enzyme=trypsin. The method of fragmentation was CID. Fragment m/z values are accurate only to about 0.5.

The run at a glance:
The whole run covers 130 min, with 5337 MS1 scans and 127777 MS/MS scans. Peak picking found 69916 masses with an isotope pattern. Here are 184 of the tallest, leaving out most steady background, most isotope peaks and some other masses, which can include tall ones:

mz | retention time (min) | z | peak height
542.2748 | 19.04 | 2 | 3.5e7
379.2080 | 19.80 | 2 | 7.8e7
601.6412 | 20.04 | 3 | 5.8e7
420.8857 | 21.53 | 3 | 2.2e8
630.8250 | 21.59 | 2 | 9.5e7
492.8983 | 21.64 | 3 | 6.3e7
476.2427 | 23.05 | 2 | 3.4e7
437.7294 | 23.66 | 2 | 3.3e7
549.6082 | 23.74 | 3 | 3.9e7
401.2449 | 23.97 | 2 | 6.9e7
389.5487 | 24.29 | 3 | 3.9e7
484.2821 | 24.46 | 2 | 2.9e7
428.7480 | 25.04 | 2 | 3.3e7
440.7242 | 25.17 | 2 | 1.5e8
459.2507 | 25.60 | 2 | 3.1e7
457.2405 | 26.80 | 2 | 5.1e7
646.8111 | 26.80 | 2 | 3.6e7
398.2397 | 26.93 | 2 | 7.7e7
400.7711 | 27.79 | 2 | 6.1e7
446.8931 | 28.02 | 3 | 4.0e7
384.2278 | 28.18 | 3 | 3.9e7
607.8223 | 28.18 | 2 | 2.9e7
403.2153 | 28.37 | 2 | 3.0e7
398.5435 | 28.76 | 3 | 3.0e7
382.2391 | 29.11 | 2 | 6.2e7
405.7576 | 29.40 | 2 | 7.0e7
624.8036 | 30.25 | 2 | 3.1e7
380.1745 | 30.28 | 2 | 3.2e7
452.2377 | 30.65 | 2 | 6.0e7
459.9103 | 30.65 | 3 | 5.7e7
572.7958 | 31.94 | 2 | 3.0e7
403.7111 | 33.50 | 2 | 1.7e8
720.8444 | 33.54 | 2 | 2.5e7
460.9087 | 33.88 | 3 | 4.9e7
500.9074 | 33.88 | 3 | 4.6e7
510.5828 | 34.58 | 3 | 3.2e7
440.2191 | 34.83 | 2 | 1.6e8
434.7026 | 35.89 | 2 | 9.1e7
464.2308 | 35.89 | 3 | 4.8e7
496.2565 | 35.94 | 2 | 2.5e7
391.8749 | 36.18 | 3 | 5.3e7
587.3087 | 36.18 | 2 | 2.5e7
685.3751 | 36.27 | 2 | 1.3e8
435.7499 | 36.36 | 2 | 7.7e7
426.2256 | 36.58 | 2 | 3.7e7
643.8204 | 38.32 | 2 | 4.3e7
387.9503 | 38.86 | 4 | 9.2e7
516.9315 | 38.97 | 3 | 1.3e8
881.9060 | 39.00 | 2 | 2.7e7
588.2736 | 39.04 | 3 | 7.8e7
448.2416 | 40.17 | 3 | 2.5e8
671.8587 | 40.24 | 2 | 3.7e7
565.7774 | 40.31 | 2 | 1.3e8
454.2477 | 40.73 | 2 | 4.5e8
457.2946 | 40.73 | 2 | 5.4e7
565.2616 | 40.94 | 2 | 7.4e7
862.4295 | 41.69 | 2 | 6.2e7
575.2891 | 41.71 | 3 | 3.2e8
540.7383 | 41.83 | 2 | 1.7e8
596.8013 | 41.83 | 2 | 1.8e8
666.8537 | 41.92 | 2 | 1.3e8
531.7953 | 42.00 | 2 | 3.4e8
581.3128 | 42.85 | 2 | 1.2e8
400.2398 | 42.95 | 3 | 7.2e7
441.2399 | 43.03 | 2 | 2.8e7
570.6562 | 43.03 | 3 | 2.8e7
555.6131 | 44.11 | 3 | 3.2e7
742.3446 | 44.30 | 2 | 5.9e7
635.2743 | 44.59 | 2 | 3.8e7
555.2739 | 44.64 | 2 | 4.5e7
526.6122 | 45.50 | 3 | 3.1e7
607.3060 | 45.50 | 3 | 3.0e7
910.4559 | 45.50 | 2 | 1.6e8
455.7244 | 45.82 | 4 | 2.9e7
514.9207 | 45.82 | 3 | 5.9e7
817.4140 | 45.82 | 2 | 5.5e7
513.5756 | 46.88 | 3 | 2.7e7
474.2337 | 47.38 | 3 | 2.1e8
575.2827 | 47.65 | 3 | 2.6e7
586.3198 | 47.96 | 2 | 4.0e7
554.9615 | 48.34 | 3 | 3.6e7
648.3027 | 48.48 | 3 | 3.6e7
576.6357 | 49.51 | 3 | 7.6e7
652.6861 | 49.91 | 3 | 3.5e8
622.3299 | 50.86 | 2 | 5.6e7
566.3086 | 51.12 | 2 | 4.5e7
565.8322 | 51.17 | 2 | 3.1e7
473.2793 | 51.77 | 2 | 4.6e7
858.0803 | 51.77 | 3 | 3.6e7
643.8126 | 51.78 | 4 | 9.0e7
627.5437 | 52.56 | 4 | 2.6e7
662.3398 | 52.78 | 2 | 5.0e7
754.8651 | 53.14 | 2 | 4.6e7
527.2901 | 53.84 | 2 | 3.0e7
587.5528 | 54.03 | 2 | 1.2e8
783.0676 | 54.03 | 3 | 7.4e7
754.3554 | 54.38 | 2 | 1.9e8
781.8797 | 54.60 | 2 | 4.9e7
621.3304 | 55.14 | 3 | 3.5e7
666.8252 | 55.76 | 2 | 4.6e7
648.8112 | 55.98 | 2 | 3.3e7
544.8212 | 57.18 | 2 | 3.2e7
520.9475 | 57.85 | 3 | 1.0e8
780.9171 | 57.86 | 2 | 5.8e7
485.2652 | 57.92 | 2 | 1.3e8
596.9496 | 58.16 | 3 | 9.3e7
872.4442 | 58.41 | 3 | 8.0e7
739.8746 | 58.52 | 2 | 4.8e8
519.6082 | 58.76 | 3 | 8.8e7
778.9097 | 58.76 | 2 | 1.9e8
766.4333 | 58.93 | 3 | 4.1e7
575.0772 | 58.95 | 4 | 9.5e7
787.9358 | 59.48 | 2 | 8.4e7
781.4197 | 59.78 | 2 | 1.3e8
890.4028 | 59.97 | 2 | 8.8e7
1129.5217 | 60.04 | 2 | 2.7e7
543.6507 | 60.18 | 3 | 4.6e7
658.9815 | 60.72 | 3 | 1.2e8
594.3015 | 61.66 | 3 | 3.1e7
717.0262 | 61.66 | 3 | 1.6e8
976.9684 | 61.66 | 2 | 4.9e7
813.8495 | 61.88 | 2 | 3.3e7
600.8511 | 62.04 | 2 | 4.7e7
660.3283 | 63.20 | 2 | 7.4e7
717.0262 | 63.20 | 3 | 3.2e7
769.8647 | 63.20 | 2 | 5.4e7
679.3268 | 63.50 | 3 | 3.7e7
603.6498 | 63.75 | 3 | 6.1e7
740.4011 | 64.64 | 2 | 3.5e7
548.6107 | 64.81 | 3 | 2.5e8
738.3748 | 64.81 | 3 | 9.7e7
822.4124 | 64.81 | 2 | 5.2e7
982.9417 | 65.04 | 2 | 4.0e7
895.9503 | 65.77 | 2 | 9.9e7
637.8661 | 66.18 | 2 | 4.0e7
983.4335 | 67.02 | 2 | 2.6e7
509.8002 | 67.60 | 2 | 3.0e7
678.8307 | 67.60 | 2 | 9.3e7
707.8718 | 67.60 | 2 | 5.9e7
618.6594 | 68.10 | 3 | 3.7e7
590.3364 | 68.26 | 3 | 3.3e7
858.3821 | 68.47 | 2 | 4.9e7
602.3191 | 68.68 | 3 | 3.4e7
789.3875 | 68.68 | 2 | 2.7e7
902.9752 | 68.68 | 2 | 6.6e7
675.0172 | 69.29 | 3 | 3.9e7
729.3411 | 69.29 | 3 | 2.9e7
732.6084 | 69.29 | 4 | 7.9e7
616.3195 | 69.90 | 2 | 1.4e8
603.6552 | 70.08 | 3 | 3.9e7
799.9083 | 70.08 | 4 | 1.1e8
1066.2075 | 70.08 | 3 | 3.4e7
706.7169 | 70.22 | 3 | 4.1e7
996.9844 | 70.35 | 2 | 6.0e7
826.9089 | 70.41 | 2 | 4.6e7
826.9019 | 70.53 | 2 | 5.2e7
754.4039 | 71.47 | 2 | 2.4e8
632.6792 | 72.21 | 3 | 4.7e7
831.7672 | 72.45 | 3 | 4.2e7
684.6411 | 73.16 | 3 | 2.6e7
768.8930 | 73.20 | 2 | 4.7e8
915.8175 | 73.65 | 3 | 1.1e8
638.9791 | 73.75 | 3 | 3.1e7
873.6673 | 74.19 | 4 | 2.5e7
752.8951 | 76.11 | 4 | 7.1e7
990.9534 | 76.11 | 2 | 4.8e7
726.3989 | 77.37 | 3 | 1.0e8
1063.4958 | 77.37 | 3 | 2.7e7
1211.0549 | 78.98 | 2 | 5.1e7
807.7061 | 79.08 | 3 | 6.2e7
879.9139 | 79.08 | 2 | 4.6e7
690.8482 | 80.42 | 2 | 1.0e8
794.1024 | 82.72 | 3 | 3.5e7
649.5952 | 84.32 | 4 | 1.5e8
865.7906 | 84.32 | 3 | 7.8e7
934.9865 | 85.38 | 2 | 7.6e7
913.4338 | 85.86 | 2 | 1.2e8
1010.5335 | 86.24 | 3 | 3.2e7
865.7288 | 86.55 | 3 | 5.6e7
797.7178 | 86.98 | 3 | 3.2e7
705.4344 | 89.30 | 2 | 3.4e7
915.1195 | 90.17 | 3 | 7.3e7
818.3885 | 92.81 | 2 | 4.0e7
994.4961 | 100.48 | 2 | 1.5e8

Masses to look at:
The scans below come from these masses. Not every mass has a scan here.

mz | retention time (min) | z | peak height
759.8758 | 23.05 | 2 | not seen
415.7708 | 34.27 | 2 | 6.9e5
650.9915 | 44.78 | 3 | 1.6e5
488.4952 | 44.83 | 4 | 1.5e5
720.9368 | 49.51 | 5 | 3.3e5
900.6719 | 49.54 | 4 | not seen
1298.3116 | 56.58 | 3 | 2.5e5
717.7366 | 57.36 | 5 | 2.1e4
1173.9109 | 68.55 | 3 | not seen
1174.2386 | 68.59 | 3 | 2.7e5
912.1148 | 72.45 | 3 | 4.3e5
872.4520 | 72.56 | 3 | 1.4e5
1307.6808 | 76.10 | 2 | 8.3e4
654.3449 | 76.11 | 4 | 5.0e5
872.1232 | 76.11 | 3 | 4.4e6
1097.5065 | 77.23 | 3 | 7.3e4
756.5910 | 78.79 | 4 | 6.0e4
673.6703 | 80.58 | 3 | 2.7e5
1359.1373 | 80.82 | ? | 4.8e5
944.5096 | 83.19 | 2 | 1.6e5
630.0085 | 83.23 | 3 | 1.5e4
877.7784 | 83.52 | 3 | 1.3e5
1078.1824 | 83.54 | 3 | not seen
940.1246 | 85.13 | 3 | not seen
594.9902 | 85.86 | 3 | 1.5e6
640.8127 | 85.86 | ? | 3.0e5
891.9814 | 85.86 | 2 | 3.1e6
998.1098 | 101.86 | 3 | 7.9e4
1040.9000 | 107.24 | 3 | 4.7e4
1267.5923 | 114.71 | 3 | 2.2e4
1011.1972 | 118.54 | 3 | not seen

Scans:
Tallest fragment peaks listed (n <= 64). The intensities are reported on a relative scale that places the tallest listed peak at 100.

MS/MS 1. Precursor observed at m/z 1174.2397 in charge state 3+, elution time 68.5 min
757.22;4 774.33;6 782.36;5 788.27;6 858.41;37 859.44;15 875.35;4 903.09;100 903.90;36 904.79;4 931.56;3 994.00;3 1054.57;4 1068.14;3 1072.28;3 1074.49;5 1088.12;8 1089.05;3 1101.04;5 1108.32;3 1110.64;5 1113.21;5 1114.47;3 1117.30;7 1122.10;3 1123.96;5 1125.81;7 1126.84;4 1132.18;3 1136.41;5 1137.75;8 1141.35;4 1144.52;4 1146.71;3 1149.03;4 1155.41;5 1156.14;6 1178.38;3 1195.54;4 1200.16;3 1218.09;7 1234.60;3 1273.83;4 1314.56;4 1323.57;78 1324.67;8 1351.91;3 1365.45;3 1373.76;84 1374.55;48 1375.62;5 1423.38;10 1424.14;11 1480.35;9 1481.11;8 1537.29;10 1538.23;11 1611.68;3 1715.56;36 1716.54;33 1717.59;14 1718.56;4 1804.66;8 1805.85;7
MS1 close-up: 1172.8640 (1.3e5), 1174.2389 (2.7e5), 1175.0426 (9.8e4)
Possible sequences: {"VAEFNNVTPLSEEEVTSVKDMSPSAETEAPLAK picked at isotope +1": "very likely, 90%"}
Peak labels: y8 at 858.41, y18^2 at 931.56, y23^2 at 1218.09, y25^2 at 1323.57, y26^2 at 1373.76, y27^2 at 1423.38, y28^2 at 1480.35, y29^2 at 1537.29, b7 at 774.33, b8 at 875.35, y8+i at 859.44

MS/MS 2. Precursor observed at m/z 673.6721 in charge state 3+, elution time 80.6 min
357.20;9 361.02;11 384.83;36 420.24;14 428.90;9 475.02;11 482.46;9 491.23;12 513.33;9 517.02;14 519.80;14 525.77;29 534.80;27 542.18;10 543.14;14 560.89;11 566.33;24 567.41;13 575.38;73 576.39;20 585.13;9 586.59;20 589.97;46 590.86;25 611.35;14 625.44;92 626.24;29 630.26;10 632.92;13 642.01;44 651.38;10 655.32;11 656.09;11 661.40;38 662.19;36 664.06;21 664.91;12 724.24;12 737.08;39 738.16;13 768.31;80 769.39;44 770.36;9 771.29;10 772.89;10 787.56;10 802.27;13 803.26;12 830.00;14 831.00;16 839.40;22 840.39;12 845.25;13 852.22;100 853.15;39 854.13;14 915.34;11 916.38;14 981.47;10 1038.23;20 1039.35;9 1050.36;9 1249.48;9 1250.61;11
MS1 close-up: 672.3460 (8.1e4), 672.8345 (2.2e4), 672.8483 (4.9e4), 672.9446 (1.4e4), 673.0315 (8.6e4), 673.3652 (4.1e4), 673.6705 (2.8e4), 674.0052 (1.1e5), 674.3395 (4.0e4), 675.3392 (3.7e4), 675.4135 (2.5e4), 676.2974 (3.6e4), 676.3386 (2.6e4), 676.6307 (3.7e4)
Possible sequences: {"EDIKPVWLSVDFDNWR": "near certain, 99%"}
Peak labels: y2 at 361.02, y3 at 475.02, y4 at 589.97, y5 at 737.08, y6 at 852.22, y8 at 1038.23, y8^2 at 519.80, b8 at 981.47, b8^2 at 491.23, b9^2 at 534.80, b11^2 at 642.01, b13^2 at 772.89, b14^2 at 830.00, b9-H2O^2 at 525.77, y5+i at 738.16, y6+i at 853.15, y8+i at 1039.35

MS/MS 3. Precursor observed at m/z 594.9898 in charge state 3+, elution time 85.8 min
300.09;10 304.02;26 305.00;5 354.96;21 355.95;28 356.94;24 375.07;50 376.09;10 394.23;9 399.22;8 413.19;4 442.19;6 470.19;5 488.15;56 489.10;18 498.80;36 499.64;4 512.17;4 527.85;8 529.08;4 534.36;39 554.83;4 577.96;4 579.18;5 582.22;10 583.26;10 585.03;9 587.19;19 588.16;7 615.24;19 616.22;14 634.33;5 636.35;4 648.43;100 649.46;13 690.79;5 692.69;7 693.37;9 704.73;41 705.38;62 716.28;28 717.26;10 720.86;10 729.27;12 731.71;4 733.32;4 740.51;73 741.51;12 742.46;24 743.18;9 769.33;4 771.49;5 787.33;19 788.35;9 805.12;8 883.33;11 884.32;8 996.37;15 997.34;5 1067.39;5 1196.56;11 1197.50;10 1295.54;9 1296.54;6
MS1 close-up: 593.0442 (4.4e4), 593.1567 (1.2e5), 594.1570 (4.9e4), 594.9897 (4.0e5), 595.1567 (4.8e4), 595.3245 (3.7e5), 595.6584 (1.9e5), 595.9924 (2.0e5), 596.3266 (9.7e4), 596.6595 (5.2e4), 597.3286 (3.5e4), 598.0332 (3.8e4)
Possible sequences: {"WLVLCNPGLAEVIAER": "near certain, 99%"}
Peak labels: y2 at 304.02, y3 at 375.07, y4 at 488.15, y6 at 716.28, y7 at 787.33, y7^2 at 394.23, y10^2 at 527.85, y11^2 at 585.03, y12^2 at 636.35, y13^2 at 692.69, y14^2 at 742.46, b2 at 300.09, b3 at 399.22, b4 at 512.17, b5 at 615.24, b6 at 729.27, b8 at 883.33, b9 at 996.37, b9^2 at 498.80, b10 at 1067.39, b10^2 at 534.36, b11 at 1196.56, b12 at 1295.54, b12^2 at 648.43, b13^2 at 705.38, b14^2 at 740.51, b15^2 at 805.12, y7-H2O at 769.33, y14-H2O^2 at 733.32, y5 or a5 at 587.19, y3+i at 376.09, y4+i at 489.10, y6+i at 717.26, y7+i at 788.35, b8+i at 884.32, b9+i at 997.34, b11+i at 1197.50, b12+i at 1296.54

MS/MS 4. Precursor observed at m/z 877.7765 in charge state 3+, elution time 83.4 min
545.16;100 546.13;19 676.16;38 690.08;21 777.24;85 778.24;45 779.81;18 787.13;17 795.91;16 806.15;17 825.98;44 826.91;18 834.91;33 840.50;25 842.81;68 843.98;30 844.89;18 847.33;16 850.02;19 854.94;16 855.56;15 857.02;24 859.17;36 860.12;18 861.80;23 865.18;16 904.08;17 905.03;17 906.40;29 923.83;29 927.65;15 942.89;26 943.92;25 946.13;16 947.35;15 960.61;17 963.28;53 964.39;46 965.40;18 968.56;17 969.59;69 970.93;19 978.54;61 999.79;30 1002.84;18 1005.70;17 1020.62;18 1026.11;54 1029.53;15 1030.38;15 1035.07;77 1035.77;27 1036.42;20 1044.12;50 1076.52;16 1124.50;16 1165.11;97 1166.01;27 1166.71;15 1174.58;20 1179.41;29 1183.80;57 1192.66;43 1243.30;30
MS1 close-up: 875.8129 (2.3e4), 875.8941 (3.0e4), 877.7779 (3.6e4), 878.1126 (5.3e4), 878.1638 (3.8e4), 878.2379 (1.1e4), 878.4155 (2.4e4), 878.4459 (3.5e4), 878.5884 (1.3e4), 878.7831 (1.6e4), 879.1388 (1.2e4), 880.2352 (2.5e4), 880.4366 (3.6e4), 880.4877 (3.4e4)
Possible sequences: {"LQVVEHAC(cam)SVTSLMLGETMPSITK": "very likely, 90%"}
Peak labels: y5 at 545.16, y6 at 676.16, y8 at 906.40, y9 at 963.28, y10 at 1076.52, b15^2 at 834.91, b18^2 at 978.54, b19^2 at 1044.12, b22^2 at 1192.66, b23^2 at 1243.30, y7 or b7 at 777.24, y17^2 or b17^2 at 927.65, y5+i at 546.13

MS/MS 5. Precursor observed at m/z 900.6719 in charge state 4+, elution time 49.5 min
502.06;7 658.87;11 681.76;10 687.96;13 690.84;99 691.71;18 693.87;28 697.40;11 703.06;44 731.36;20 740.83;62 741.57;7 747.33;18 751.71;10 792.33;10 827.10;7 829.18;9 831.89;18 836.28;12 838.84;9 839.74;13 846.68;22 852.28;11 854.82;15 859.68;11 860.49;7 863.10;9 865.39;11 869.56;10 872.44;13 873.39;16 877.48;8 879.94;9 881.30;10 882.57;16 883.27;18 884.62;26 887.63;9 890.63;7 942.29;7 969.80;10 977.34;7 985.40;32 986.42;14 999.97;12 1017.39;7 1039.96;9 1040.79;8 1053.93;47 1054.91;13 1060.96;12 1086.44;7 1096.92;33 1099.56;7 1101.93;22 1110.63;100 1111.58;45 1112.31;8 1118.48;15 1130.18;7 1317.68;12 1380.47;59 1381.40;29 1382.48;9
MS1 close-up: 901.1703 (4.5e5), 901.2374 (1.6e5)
Possible sequences: {"RESEKENYLSEHC(cam)PPLHIPGSM(ox)SEVQELC(cam)K": "very likely, 90%"}
Peak labels: y12 at 1380.47, y12^2 at 690.84, y13^2 at 747.33, y15^2 at 872.44, y17^2 at 969.80, y19^2 at 1118.48, b4 at 502.06, b7 at 873.39, b13^2 at 831.89, b16^2 at 985.40, b17^2 at 1053.93, b17^3 at 703.06, b18^2 at 1110.63, b18^3 at 740.83, b20^3 at 792.33, a6 at 731.36, y12+i at 1381.40

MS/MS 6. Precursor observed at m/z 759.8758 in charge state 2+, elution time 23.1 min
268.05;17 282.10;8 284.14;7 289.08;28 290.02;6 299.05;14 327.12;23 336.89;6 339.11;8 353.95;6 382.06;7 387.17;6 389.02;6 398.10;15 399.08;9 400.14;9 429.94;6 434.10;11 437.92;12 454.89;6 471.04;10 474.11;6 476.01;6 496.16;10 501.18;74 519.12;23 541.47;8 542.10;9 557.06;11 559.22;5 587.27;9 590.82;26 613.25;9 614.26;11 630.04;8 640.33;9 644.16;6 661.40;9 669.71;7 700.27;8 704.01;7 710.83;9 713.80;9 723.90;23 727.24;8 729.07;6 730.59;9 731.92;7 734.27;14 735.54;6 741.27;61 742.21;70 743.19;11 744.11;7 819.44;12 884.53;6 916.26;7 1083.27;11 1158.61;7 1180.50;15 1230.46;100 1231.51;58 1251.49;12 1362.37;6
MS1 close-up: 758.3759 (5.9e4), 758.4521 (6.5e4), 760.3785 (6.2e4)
Possible sequences: {"(pyro)-QRAPPASQPAQDGGR": "near certain, 99%"}
Peak labels: y3 at 289.08, y7 at 700.27, y11^2 at 542.10, y12 at 1180.50, y12^2 at 590.82, y13 at 1251.49, b2 at 268.05, b3 at 339.11, b8 at 819.44, b9 at 916.26, b12 at 1230.46, y4-NH3 at 387.17, b6-NH3 at 587.27, b12+i at 1231.51

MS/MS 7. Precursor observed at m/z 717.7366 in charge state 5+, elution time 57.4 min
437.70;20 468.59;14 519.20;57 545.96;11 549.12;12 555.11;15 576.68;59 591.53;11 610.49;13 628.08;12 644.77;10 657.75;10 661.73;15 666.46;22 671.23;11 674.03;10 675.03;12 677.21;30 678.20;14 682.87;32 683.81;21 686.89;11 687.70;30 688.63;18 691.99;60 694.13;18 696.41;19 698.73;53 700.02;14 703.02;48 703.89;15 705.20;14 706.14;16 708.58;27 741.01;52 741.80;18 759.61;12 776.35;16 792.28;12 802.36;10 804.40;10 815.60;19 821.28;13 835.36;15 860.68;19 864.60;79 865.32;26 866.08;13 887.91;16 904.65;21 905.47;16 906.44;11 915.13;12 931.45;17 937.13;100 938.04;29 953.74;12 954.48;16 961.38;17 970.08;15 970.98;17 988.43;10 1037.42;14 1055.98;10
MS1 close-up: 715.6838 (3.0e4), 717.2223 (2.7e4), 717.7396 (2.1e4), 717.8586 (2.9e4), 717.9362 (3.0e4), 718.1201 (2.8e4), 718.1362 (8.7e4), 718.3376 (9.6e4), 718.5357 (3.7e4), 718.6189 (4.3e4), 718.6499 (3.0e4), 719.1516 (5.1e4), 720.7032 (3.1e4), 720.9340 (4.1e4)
Possible sequences: {"RESEKEN(deam)YLSEHC(cam)PPLHIPGSMSEVQELC(cam)K": "likely, 80%", "R(cit)ESEKENYLSEHC(cam)PPLHIPGSMSEVQELC(cam)K": "long shot, 10%", "something else": "long shot, 10%"}
Peak labels for the first candidate: y4 at 549.12, y5 at 677.21, y6 at 776.35, y12^2 at 682.87, y15^2 at 864.60, y15^3 at 576.68, b8 at 1037.42, b8^2 at 519.20, y5+i at 678.20

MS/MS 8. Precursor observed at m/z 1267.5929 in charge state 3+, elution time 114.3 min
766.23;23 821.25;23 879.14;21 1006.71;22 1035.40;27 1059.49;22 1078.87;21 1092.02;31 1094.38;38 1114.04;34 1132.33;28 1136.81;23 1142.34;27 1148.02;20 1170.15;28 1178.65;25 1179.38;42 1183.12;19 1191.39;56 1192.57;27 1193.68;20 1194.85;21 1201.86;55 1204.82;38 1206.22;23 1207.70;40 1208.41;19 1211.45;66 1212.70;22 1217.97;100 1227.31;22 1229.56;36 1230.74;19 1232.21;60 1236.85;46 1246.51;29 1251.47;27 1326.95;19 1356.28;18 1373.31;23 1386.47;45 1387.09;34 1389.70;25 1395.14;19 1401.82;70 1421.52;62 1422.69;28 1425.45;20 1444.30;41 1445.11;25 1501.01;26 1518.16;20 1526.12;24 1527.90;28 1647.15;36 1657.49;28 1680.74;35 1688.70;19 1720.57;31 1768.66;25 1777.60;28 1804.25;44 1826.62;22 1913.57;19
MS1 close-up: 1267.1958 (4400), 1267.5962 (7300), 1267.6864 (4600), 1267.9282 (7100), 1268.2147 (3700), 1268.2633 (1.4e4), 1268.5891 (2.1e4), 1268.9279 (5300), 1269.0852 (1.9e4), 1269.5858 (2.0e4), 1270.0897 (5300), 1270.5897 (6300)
Possible sequences: {"MLGQTPTKEELDAIIEEVDEDGSGTIDFEEFLVM": "very likely, 90%"}
Peak labels: y9 at 1142.34, y15 at 1688.70, b15^2 at 821.25, b21^2 at 1179.38, b22^2 at 1207.70, b23^2 at 1251.47, b26^2 at 1386.47, b27^2 at 1444.30, b28^2 at 1518.16, b30^2 at 1647.15, b31^2 at 1720.57, b21-H2O^2 at 1170.15, b14 or y27-H2O^2 at 1527.90, b33^2 or y33-H2O^2 at 1826.62

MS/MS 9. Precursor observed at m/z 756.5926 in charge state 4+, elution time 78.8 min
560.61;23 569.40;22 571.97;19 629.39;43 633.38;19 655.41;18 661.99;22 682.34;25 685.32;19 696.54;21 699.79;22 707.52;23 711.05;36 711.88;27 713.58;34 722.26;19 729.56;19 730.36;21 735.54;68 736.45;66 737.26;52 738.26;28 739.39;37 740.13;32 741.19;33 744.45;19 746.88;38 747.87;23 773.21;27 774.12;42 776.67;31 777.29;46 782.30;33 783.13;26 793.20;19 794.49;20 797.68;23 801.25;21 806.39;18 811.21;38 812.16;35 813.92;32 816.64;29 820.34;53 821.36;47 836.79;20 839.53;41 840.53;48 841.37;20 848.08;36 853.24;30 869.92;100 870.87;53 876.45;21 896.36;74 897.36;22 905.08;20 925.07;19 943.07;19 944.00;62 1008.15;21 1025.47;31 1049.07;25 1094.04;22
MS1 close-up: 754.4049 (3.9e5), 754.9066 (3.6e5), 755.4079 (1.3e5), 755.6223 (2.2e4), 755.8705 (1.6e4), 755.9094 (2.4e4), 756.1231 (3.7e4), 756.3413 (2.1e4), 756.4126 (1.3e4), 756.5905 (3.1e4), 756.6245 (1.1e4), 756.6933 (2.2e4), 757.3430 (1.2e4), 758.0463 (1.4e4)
Possible sequences: {"LQHQVTEDGEFWMSYDDFVYHFTK picked at isotope +1": "likely, 75%", "something else": "long shot, 25%"}
Peak labels: y6 at 794.49, y13^2 at 869.92, y15^2 at 1008.15, y17^2 at 1094.04, y20^3 at 839.53, b6 at 707.52, b10^2 at 569.40

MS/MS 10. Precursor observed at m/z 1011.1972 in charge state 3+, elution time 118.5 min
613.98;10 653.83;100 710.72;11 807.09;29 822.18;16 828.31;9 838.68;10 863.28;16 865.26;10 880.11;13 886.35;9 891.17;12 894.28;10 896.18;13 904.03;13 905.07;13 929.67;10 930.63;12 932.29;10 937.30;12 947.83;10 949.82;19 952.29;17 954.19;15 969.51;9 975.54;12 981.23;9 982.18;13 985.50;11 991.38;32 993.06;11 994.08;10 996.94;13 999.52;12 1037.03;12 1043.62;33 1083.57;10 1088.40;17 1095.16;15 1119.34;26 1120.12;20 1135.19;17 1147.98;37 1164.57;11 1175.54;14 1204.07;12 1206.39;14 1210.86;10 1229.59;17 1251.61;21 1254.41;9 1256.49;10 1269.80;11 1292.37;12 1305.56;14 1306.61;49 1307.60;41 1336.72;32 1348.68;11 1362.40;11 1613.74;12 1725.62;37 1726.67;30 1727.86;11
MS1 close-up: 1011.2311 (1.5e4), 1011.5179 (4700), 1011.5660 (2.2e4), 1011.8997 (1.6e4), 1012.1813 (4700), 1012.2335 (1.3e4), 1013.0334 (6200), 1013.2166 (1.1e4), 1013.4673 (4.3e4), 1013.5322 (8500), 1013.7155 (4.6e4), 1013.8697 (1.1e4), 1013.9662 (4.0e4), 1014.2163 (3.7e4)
Possible sequences: no peptide assigned

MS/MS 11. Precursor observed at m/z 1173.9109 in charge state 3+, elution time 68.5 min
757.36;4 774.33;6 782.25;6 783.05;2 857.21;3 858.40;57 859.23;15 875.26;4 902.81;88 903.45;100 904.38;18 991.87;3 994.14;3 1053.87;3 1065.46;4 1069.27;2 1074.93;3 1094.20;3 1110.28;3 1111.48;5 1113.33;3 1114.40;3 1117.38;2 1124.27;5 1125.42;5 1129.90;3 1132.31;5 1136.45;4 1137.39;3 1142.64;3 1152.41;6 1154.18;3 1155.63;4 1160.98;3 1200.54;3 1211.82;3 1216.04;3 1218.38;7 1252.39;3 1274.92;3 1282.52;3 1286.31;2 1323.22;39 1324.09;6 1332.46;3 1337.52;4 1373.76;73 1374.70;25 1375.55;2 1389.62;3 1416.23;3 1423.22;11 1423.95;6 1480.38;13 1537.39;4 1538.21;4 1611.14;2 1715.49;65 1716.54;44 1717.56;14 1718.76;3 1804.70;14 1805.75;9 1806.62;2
Possible sequences: {"VAEFNNVTPLSEEEVTSVKDMSPSAETEAPLAK": "very likely, 90%"}
Peak labels: y8 at 858.40, y12 at 1200.54, y21^2 at 1110.28, y24^2 at 1274.92, y25^2 at 1323.22, y26^2 at 1373.76, y27^2 at 1423.22, y28^2 at 1480.38, y29^2 at 1537.39, b7 at 774.33, b7-NH3 at 757.36, b11-NH3 at 1155.63, y8+i at 859.23

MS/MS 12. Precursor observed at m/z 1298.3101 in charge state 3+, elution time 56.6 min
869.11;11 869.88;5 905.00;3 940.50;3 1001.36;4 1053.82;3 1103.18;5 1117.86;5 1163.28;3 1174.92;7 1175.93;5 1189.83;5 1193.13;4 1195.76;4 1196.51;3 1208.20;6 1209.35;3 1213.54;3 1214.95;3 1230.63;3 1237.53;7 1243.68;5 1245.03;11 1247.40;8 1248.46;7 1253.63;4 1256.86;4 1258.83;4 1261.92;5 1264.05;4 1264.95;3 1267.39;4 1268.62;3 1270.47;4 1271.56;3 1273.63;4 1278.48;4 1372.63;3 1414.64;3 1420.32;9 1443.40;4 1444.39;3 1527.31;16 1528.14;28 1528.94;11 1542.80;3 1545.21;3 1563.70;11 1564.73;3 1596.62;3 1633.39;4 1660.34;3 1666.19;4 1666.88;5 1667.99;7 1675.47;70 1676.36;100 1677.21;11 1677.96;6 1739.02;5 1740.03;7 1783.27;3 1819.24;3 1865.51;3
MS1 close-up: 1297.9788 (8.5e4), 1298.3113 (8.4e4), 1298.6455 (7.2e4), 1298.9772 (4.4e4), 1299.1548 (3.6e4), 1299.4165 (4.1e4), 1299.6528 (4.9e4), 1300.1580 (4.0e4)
Possible sequences: none found

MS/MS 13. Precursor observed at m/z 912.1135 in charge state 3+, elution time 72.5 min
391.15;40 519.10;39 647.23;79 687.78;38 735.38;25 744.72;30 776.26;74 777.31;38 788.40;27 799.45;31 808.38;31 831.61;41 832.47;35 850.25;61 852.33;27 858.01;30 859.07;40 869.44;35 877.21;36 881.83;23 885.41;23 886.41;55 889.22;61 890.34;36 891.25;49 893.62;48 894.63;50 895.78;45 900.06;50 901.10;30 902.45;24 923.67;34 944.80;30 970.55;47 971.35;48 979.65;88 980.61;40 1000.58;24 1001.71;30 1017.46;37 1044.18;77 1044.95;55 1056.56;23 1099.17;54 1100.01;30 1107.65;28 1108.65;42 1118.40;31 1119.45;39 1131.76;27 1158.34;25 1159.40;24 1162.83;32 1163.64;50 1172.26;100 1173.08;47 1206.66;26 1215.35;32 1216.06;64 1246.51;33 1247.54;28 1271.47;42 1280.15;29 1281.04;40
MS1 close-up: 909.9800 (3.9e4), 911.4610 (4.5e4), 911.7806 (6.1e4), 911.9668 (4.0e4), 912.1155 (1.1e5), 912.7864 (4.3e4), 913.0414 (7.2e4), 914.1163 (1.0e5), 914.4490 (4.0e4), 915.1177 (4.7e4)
Possible sequences: {"EITSHFQTTLTDIQTQIEQQSER picked at isotope +1": "very likely, 85%", "something else": "long shot, 15%"}
Peak labels: y3 at 391.15, y4 at 519.10, y5 at 647.23, y6 at 776.26, y7 at 889.22, y8 at 1017.46, y9 at 1118.40, y10 at 1246.51, y13^2 at 788.40, b10 at 1158.34, b12^2 at 687.78, b13^2 at 744.72, b14^2 at 808.38, b15^2 at 859.07, b17^2 at 979.65, b18^2 at 1044.18, b20^2 at 1172.26, b21^2 at 1216.06, b22^2 at 1280.15, b13-H2O^2 at 735.38, b21-H2O^2 at 1206.66, y6+i at 777.31, y7+i at 890.34, y10+i at 1247.54

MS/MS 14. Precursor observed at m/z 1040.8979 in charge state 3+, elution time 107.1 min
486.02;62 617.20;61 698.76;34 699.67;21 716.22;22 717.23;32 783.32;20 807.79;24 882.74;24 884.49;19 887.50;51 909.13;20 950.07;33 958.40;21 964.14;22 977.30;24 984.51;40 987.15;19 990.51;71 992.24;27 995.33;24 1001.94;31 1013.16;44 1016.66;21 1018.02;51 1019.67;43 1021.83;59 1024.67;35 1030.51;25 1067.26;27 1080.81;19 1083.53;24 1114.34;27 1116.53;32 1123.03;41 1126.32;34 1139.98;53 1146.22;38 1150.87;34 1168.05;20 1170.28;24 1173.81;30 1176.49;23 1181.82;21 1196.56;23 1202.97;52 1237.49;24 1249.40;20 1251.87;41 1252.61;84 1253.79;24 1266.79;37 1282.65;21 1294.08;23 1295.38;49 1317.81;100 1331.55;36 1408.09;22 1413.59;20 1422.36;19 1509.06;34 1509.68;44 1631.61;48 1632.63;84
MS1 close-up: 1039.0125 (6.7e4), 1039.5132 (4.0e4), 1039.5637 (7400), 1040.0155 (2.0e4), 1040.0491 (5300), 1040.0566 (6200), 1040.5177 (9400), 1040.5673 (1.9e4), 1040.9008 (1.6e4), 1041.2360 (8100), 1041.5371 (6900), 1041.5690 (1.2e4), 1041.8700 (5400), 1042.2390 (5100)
Possible sequences: {"LLAVEAC(cam)VNIAQLLPQEDLEALVMPTLR picked at isotope +1": "toss-up, 50%", "LLAVEAC(cam)VNIAQLLPQ(deam)EDLEALVMPTLR": "long shot, 10%", "something else": "toss-up, 40%"}
Peak labels for the first candidate: y4 at 486.02, y5 at 617.20, y6 at 716.22, b10 at 1083.53, b12 at 1282.65, b21^2 at 1146.22, b22^2 at 1202.97, b23^2 at 1252.61, b24^2 at 1317.81

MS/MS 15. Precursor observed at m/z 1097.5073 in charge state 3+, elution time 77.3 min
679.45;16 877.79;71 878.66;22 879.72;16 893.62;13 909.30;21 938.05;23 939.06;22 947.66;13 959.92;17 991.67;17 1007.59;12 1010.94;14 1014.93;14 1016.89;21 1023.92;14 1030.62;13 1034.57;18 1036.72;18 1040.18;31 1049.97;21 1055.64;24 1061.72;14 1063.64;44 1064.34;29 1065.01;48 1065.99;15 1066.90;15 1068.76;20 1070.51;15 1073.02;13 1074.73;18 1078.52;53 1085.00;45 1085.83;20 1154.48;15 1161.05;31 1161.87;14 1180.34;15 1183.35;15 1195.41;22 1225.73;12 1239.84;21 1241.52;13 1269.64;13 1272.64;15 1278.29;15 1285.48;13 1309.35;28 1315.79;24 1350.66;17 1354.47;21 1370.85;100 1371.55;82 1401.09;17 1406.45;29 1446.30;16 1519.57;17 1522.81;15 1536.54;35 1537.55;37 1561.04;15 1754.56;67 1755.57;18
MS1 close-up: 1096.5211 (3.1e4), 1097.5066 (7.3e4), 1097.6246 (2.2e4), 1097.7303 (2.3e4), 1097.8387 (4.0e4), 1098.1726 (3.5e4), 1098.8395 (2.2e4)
Possible sequences: {"ESEHTLLC(cam)PLEQVPC(cam)LNSEYGC(cam)PLSMAR": "very likely, 90%"}
Peak labels: y10 at 1183.35, y15 at 1754.56, y15^2 at 877.79, y17^2 at 991.67, y20^2 at 1161.05, y23^2 at 1354.47, y26^2 at 1537.55, b10 at 1180.34, b13 at 1536.54, b17^2 at 1010.94, b13-NH3 at 1519.57, b11 or b22^2 at 1309.35, y15+i at 1755.57

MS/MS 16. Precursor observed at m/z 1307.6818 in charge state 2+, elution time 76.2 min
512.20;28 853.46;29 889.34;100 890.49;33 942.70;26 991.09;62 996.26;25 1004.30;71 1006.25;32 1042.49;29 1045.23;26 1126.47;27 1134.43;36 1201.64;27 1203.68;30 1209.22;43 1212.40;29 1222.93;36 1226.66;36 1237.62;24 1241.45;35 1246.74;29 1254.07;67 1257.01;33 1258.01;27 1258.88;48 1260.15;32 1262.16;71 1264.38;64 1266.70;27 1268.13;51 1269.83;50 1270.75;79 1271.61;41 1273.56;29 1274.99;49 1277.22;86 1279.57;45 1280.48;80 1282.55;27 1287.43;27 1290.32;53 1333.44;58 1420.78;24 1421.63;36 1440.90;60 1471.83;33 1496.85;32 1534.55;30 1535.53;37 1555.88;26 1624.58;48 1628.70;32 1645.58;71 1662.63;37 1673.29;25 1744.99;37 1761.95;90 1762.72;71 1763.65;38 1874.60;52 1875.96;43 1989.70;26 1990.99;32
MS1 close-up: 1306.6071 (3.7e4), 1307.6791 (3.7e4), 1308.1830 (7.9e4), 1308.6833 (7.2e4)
Possible sequences: {"VVELLADIVQNSSLEDSQIEKER": "near certain, 99%"}
Peak labels: y7 at 889.34, y8 at 1004.30, y11 at 1333.44, y13 at 1534.55, y14 at 1662.63, y16 at 1874.60, y17 at 1989.70, b8 at 853.46, y7+i at 890.49

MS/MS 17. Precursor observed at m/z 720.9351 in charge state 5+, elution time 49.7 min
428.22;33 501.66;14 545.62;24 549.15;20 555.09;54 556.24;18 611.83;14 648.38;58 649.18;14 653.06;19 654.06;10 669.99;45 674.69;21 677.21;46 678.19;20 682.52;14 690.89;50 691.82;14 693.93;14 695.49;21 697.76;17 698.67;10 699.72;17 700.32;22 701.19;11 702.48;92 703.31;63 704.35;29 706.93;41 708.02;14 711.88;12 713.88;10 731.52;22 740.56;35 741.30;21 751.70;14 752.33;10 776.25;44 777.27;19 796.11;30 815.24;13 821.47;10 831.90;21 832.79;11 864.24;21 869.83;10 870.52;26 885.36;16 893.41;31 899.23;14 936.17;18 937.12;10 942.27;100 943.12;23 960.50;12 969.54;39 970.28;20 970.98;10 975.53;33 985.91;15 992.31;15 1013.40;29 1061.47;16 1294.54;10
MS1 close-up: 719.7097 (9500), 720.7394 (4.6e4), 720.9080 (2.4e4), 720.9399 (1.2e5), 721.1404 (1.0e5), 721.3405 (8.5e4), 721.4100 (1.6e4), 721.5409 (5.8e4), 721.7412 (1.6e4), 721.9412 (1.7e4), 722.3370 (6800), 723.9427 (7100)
Possible sequences: {"RESEKEN(deam)YLSEHC(cam)PPLHIP(ox)GSMSEVQELC(cam)K": "toss-up, 40%", "RESEKEN(deam)YLSEHC(cam)PPLHIPGSM(ox)SEVQELC(cam)K": "long shot, 15%", "RESEKENYLSEHC(cam)PPLHIPGSM(ox)SEVQELC(cam)K picked at isotope +1": "long shot, 15%", "R(cit)ESEKENYLSEHC(cam)PPLHIPGSM(ox)SEVQELC(cam)K": "long shot, 10%", "something else": "long shot, 20%"}
Peak labels for the first candidate: y4 at 549.15, y5 at 677.21, y6 at 776.25, y8 at 992.31, y12^2 at 690.89, y17^2 at 969.54, y18^3 at 700.32, b12^2 at 752.33, b16^2 at 985.91, b6-H2O or b18^3 at 741.30, b25^3 or y8-NH3 at 975.53, y5+i at 678.19, y6+i at 777.27

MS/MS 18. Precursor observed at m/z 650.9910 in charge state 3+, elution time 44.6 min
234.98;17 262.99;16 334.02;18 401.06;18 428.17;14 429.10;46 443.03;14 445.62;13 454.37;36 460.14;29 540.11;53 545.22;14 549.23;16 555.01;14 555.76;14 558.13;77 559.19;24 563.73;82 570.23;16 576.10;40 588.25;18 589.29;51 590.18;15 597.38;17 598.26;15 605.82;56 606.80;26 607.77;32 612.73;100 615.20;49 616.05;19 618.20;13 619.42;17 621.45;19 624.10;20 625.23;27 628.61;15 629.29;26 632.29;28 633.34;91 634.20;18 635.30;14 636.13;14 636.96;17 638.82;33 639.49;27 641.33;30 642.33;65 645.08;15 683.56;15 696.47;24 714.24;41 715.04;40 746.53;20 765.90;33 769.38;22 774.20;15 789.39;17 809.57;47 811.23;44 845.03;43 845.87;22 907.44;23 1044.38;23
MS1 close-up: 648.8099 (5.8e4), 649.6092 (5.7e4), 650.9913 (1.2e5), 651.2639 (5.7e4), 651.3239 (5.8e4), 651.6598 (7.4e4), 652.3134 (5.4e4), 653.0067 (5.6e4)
Possible sequences: {"DFASCHLAQAPNHVVVSR": "near certain, 99%"}
Peak labels: y4 at 460.14, y6 at 696.47, y8 at 907.44, y8^2 at 454.37, y11^2 at 589.29, y13^2 at 714.24, y14^2 at 765.90, y15^2 at 809.57, y15^3 at 540.11, y16^2 at 845.03, y16^3 at 563.73, y17^3 at 612.73, b2 at 262.99, b3 at 334.02, b7 at 774.20, b10 at 1044.38, b12^2 at 628.61, b14^2 at 746.53, b12-H2O^2 at 619.42, prec-H2O^3 at 645.08

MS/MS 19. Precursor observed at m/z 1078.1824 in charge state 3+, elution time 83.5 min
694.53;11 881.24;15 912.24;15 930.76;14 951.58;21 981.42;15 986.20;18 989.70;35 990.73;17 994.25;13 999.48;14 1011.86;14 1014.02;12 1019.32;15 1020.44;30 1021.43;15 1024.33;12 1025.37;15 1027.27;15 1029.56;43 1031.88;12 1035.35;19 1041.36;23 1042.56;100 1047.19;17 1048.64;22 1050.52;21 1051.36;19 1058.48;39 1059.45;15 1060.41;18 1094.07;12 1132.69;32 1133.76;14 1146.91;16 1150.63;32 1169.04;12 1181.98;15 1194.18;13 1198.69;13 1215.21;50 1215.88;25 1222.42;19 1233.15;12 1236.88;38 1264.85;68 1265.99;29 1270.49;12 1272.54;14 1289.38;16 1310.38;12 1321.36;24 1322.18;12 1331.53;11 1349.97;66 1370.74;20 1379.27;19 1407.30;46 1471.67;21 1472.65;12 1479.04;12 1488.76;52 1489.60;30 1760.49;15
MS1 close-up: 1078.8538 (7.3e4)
Possible sequences: {"QGSTTDNAC(cam)HLFAELDPNQPASAIVNFVSK picked at isotope +1": "long shot, 30%", "QGSTTDNAC(cam)HLFAELDPNQPASAIVN(deam)FVSK": "long shot, 10%", "something else": "toss-up, 60%"}
Peak labels for the first candidate: y11 at 1132.69, y14 at 1471.67, y19^2 at 1024.33, y23^2 at 1264.85, y25^2 at 1379.27, b16^2 at 881.24, b19^2 at 1050.52, b24^2 at 1270.49, b22-H2O^2 at 1169.04, y29^3 or y10 at 1035.35, y11+i at 1133.76, y14+i at 1472.65

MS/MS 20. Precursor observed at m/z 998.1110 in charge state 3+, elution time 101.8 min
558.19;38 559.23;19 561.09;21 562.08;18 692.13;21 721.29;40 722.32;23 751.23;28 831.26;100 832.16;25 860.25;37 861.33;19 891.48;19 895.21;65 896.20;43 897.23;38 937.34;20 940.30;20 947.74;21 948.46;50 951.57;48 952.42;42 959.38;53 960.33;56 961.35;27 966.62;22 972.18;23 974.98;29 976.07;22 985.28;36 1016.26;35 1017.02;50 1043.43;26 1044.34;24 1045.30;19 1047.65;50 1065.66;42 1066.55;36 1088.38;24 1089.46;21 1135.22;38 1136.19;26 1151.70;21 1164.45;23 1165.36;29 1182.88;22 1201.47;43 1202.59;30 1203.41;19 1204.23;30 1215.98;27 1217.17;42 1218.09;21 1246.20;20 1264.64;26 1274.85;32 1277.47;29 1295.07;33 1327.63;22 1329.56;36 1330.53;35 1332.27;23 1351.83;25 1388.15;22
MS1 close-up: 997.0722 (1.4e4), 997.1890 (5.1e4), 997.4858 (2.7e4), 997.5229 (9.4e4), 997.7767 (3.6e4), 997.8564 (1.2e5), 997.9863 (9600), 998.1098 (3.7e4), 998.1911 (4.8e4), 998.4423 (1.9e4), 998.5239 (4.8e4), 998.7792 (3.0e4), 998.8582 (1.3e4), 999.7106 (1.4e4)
Possible sequences: {"EGSGGGGGMDDIFSHIFGGGLFGFMGNQSR picked at isotope +1": "toss-up, 40%", "something else": "toss-up, 60%"}
Peak labels: y5 at 561.09, y6 at 692.13, y9 at 1043.43, y13 at 1327.63, y21^2 at 1151.70, y22^2 at 1217.17, b21^2 at 974.98, b25^2 at 1215.98

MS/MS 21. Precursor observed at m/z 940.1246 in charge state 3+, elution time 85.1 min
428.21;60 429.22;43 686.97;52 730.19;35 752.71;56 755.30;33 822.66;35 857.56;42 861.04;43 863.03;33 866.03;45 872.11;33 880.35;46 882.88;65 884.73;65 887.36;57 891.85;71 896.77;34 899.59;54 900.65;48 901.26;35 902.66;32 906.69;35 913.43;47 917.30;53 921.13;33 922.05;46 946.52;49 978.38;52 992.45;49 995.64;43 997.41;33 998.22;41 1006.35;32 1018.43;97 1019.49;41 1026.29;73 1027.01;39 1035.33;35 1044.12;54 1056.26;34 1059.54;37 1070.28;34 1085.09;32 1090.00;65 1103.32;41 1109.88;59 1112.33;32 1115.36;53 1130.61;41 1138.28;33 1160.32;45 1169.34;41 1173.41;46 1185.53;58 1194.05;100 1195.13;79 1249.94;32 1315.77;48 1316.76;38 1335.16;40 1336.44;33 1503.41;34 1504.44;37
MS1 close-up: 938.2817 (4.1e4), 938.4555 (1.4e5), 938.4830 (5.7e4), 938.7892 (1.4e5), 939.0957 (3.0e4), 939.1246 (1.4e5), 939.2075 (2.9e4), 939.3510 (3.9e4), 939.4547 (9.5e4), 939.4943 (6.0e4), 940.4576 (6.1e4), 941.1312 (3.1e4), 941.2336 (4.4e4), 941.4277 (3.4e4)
Possible sequences: {"(pyro)-QAYHEINTDLFMGPLSPSLSAESSLK": "very likely, 90%"}
Peak labels: y10 at 1018.43, y14^2 at 686.97, y17^2 at 882.88, b15^2 at 857.56, b16^2 at 901.26, y15^2 or b13^2 at 752.71, y13 or b11 at 1315.77, y10+i at 1019.49

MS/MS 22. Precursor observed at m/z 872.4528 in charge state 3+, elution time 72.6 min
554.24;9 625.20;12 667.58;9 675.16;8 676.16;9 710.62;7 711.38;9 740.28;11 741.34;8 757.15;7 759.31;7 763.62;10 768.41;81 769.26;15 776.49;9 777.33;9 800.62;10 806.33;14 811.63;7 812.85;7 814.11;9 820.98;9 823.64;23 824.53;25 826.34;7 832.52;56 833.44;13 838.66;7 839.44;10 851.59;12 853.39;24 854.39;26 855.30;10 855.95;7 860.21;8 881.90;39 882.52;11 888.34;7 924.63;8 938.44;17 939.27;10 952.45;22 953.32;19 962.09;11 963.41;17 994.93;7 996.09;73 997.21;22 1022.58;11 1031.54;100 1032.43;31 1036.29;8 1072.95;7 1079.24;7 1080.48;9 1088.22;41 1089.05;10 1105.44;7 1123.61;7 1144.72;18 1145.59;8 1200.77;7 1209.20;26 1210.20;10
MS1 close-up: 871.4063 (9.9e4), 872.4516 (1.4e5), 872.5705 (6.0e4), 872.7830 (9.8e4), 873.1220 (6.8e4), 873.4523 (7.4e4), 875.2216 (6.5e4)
Possible sequences: {"VVELLADIVQN(deam)SSLEDSQIEKER": "toss-up, 45%", "VVELLADIVQNSSLEDSQ(deam)IEKER": "toss-up, 40%", "something else": "long shot, 15%"}
Peak labels for the first candidate: y11^2 at 667.58, y12^2 at 710.62, y13^2 at 768.41, y14^2 at 832.52, y15^2 at 881.90, y16^2 at 938.44, y17^2 at 996.09, y18^2 at 1031.54, y19^2 at 1088.22, y20^2 at 1144.72, y20^3 at 763.62, y21^2 at 1209.20, b5 at 554.24, b6 at 625.20, b7 at 740.28, b8 at 853.39, b9 at 952.45, b10 at 1080.48, y13-H2O^2 at 759.31, b15^2 or y21^3 at 806.33

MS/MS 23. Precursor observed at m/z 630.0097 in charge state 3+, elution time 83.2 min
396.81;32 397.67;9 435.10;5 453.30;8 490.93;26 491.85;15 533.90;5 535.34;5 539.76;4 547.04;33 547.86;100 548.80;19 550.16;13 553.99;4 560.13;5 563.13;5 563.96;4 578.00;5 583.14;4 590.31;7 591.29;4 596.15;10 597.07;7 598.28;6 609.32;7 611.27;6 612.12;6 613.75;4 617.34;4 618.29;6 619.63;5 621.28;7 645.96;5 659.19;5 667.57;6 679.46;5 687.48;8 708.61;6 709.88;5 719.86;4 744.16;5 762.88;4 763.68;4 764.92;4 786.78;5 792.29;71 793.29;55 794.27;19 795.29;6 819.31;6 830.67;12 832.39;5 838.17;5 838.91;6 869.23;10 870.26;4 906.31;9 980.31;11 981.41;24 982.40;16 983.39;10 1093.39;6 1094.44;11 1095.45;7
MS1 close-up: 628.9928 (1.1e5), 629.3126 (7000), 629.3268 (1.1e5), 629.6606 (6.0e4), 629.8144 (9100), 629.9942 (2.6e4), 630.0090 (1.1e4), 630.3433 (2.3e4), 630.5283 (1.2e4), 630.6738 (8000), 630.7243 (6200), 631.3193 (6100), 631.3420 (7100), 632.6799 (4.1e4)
Possible sequences: {"LVLLDLSDISC(cam)VQDVAK": "very likely, 90%"}
Peak labels: y5 at 560.13, y6 at 659.19, y7 at 819.31, y8 at 906.31, y11^2 at 611.27, b8 at 869.23, b8+i at 870.26

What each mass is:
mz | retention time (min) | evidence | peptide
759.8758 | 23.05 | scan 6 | (pyro)-QRAPPASQPAQDGGR
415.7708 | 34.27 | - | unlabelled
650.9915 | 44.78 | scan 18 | DFASCHLAQAPNHVVVSR
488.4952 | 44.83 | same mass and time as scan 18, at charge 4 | DFASCHLAQAPNHVVVSR
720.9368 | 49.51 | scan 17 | RESEKEN(deam)YLSEHC(cam)PPLHIP(ox)GSMSEVQELC(cam)K (modification uncertain)
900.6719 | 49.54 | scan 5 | RESEKENYLSEHC(cam)PPLHIPGSM(ox)SEVQELC(cam)K
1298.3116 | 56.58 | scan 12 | unlabelled
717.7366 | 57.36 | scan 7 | RESEKEN(deam)YLSEHC(cam)PPLHIPGSMSEVQELC(cam)K (site uncertain)
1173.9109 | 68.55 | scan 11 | VAEFNNVTPLSEEEVTSVKDMSPSAETEAPLAK
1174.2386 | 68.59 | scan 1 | VAEFNNVTPLSEEEVTSVKDMSPSAETEAPLAK picked at isotope +1
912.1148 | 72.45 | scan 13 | EITSHFQTTLTDIQTQIEQQSER picked at isotope +1
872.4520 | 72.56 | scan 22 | VVELLADIVQN(deam)SSLEDSQIEKER (site uncertain)
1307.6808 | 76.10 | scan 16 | VVELLADIVQNSSLEDSQIEKER
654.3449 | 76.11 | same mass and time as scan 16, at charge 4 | VVELLADIVQNSSLEDSQIEKER
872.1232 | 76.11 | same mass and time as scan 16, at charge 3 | VVELLADIVQNSSLEDSQIEKER
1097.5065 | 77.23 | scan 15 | ESEHTLLC(cam)PLEQVPC(cam)LNSEYGC(cam)PLSMAR
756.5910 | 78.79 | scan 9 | LQHQVTEDGEFWMSYDDFVYHFTK picked at isotope +1 (uncertain)
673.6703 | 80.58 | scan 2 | EDIKPVWLSVDFDNWR
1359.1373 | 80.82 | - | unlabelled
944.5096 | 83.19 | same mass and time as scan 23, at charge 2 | LVLLDLSDISC(cam)VQDVAK
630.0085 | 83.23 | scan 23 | LVLLDLSDISC(cam)VQDVAK
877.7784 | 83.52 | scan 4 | LQVVEHAC(cam)SVTSLMLGETMPSITK
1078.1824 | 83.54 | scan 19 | QGSTTDNAC(cam)HLFAELDPNQPASAIVNFVSK picked at isotope +1 (only a guess)
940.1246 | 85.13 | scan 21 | (pyro)-QAYHEINTDLFMGPLSPSLSAESSLK
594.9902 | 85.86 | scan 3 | WLVLCNPGLAEVIAER
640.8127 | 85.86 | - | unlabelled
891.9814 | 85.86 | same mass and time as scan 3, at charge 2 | WLVLCNPGLAEVIAER
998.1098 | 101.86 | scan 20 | EGSGGGGGMDDIFSHIFGGGLFGFMGNQSR picked at isotope +1 (only a guess)
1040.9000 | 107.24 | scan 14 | LLAVEAC(cam)VNIAQLLPQEDLEALVMPTLR picked at isotope +1 (uncertain)
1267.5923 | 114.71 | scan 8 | MLGQTPTKEELDAIIEEVDEDGSGTIDFEEFLVM
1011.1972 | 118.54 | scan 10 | unlabelled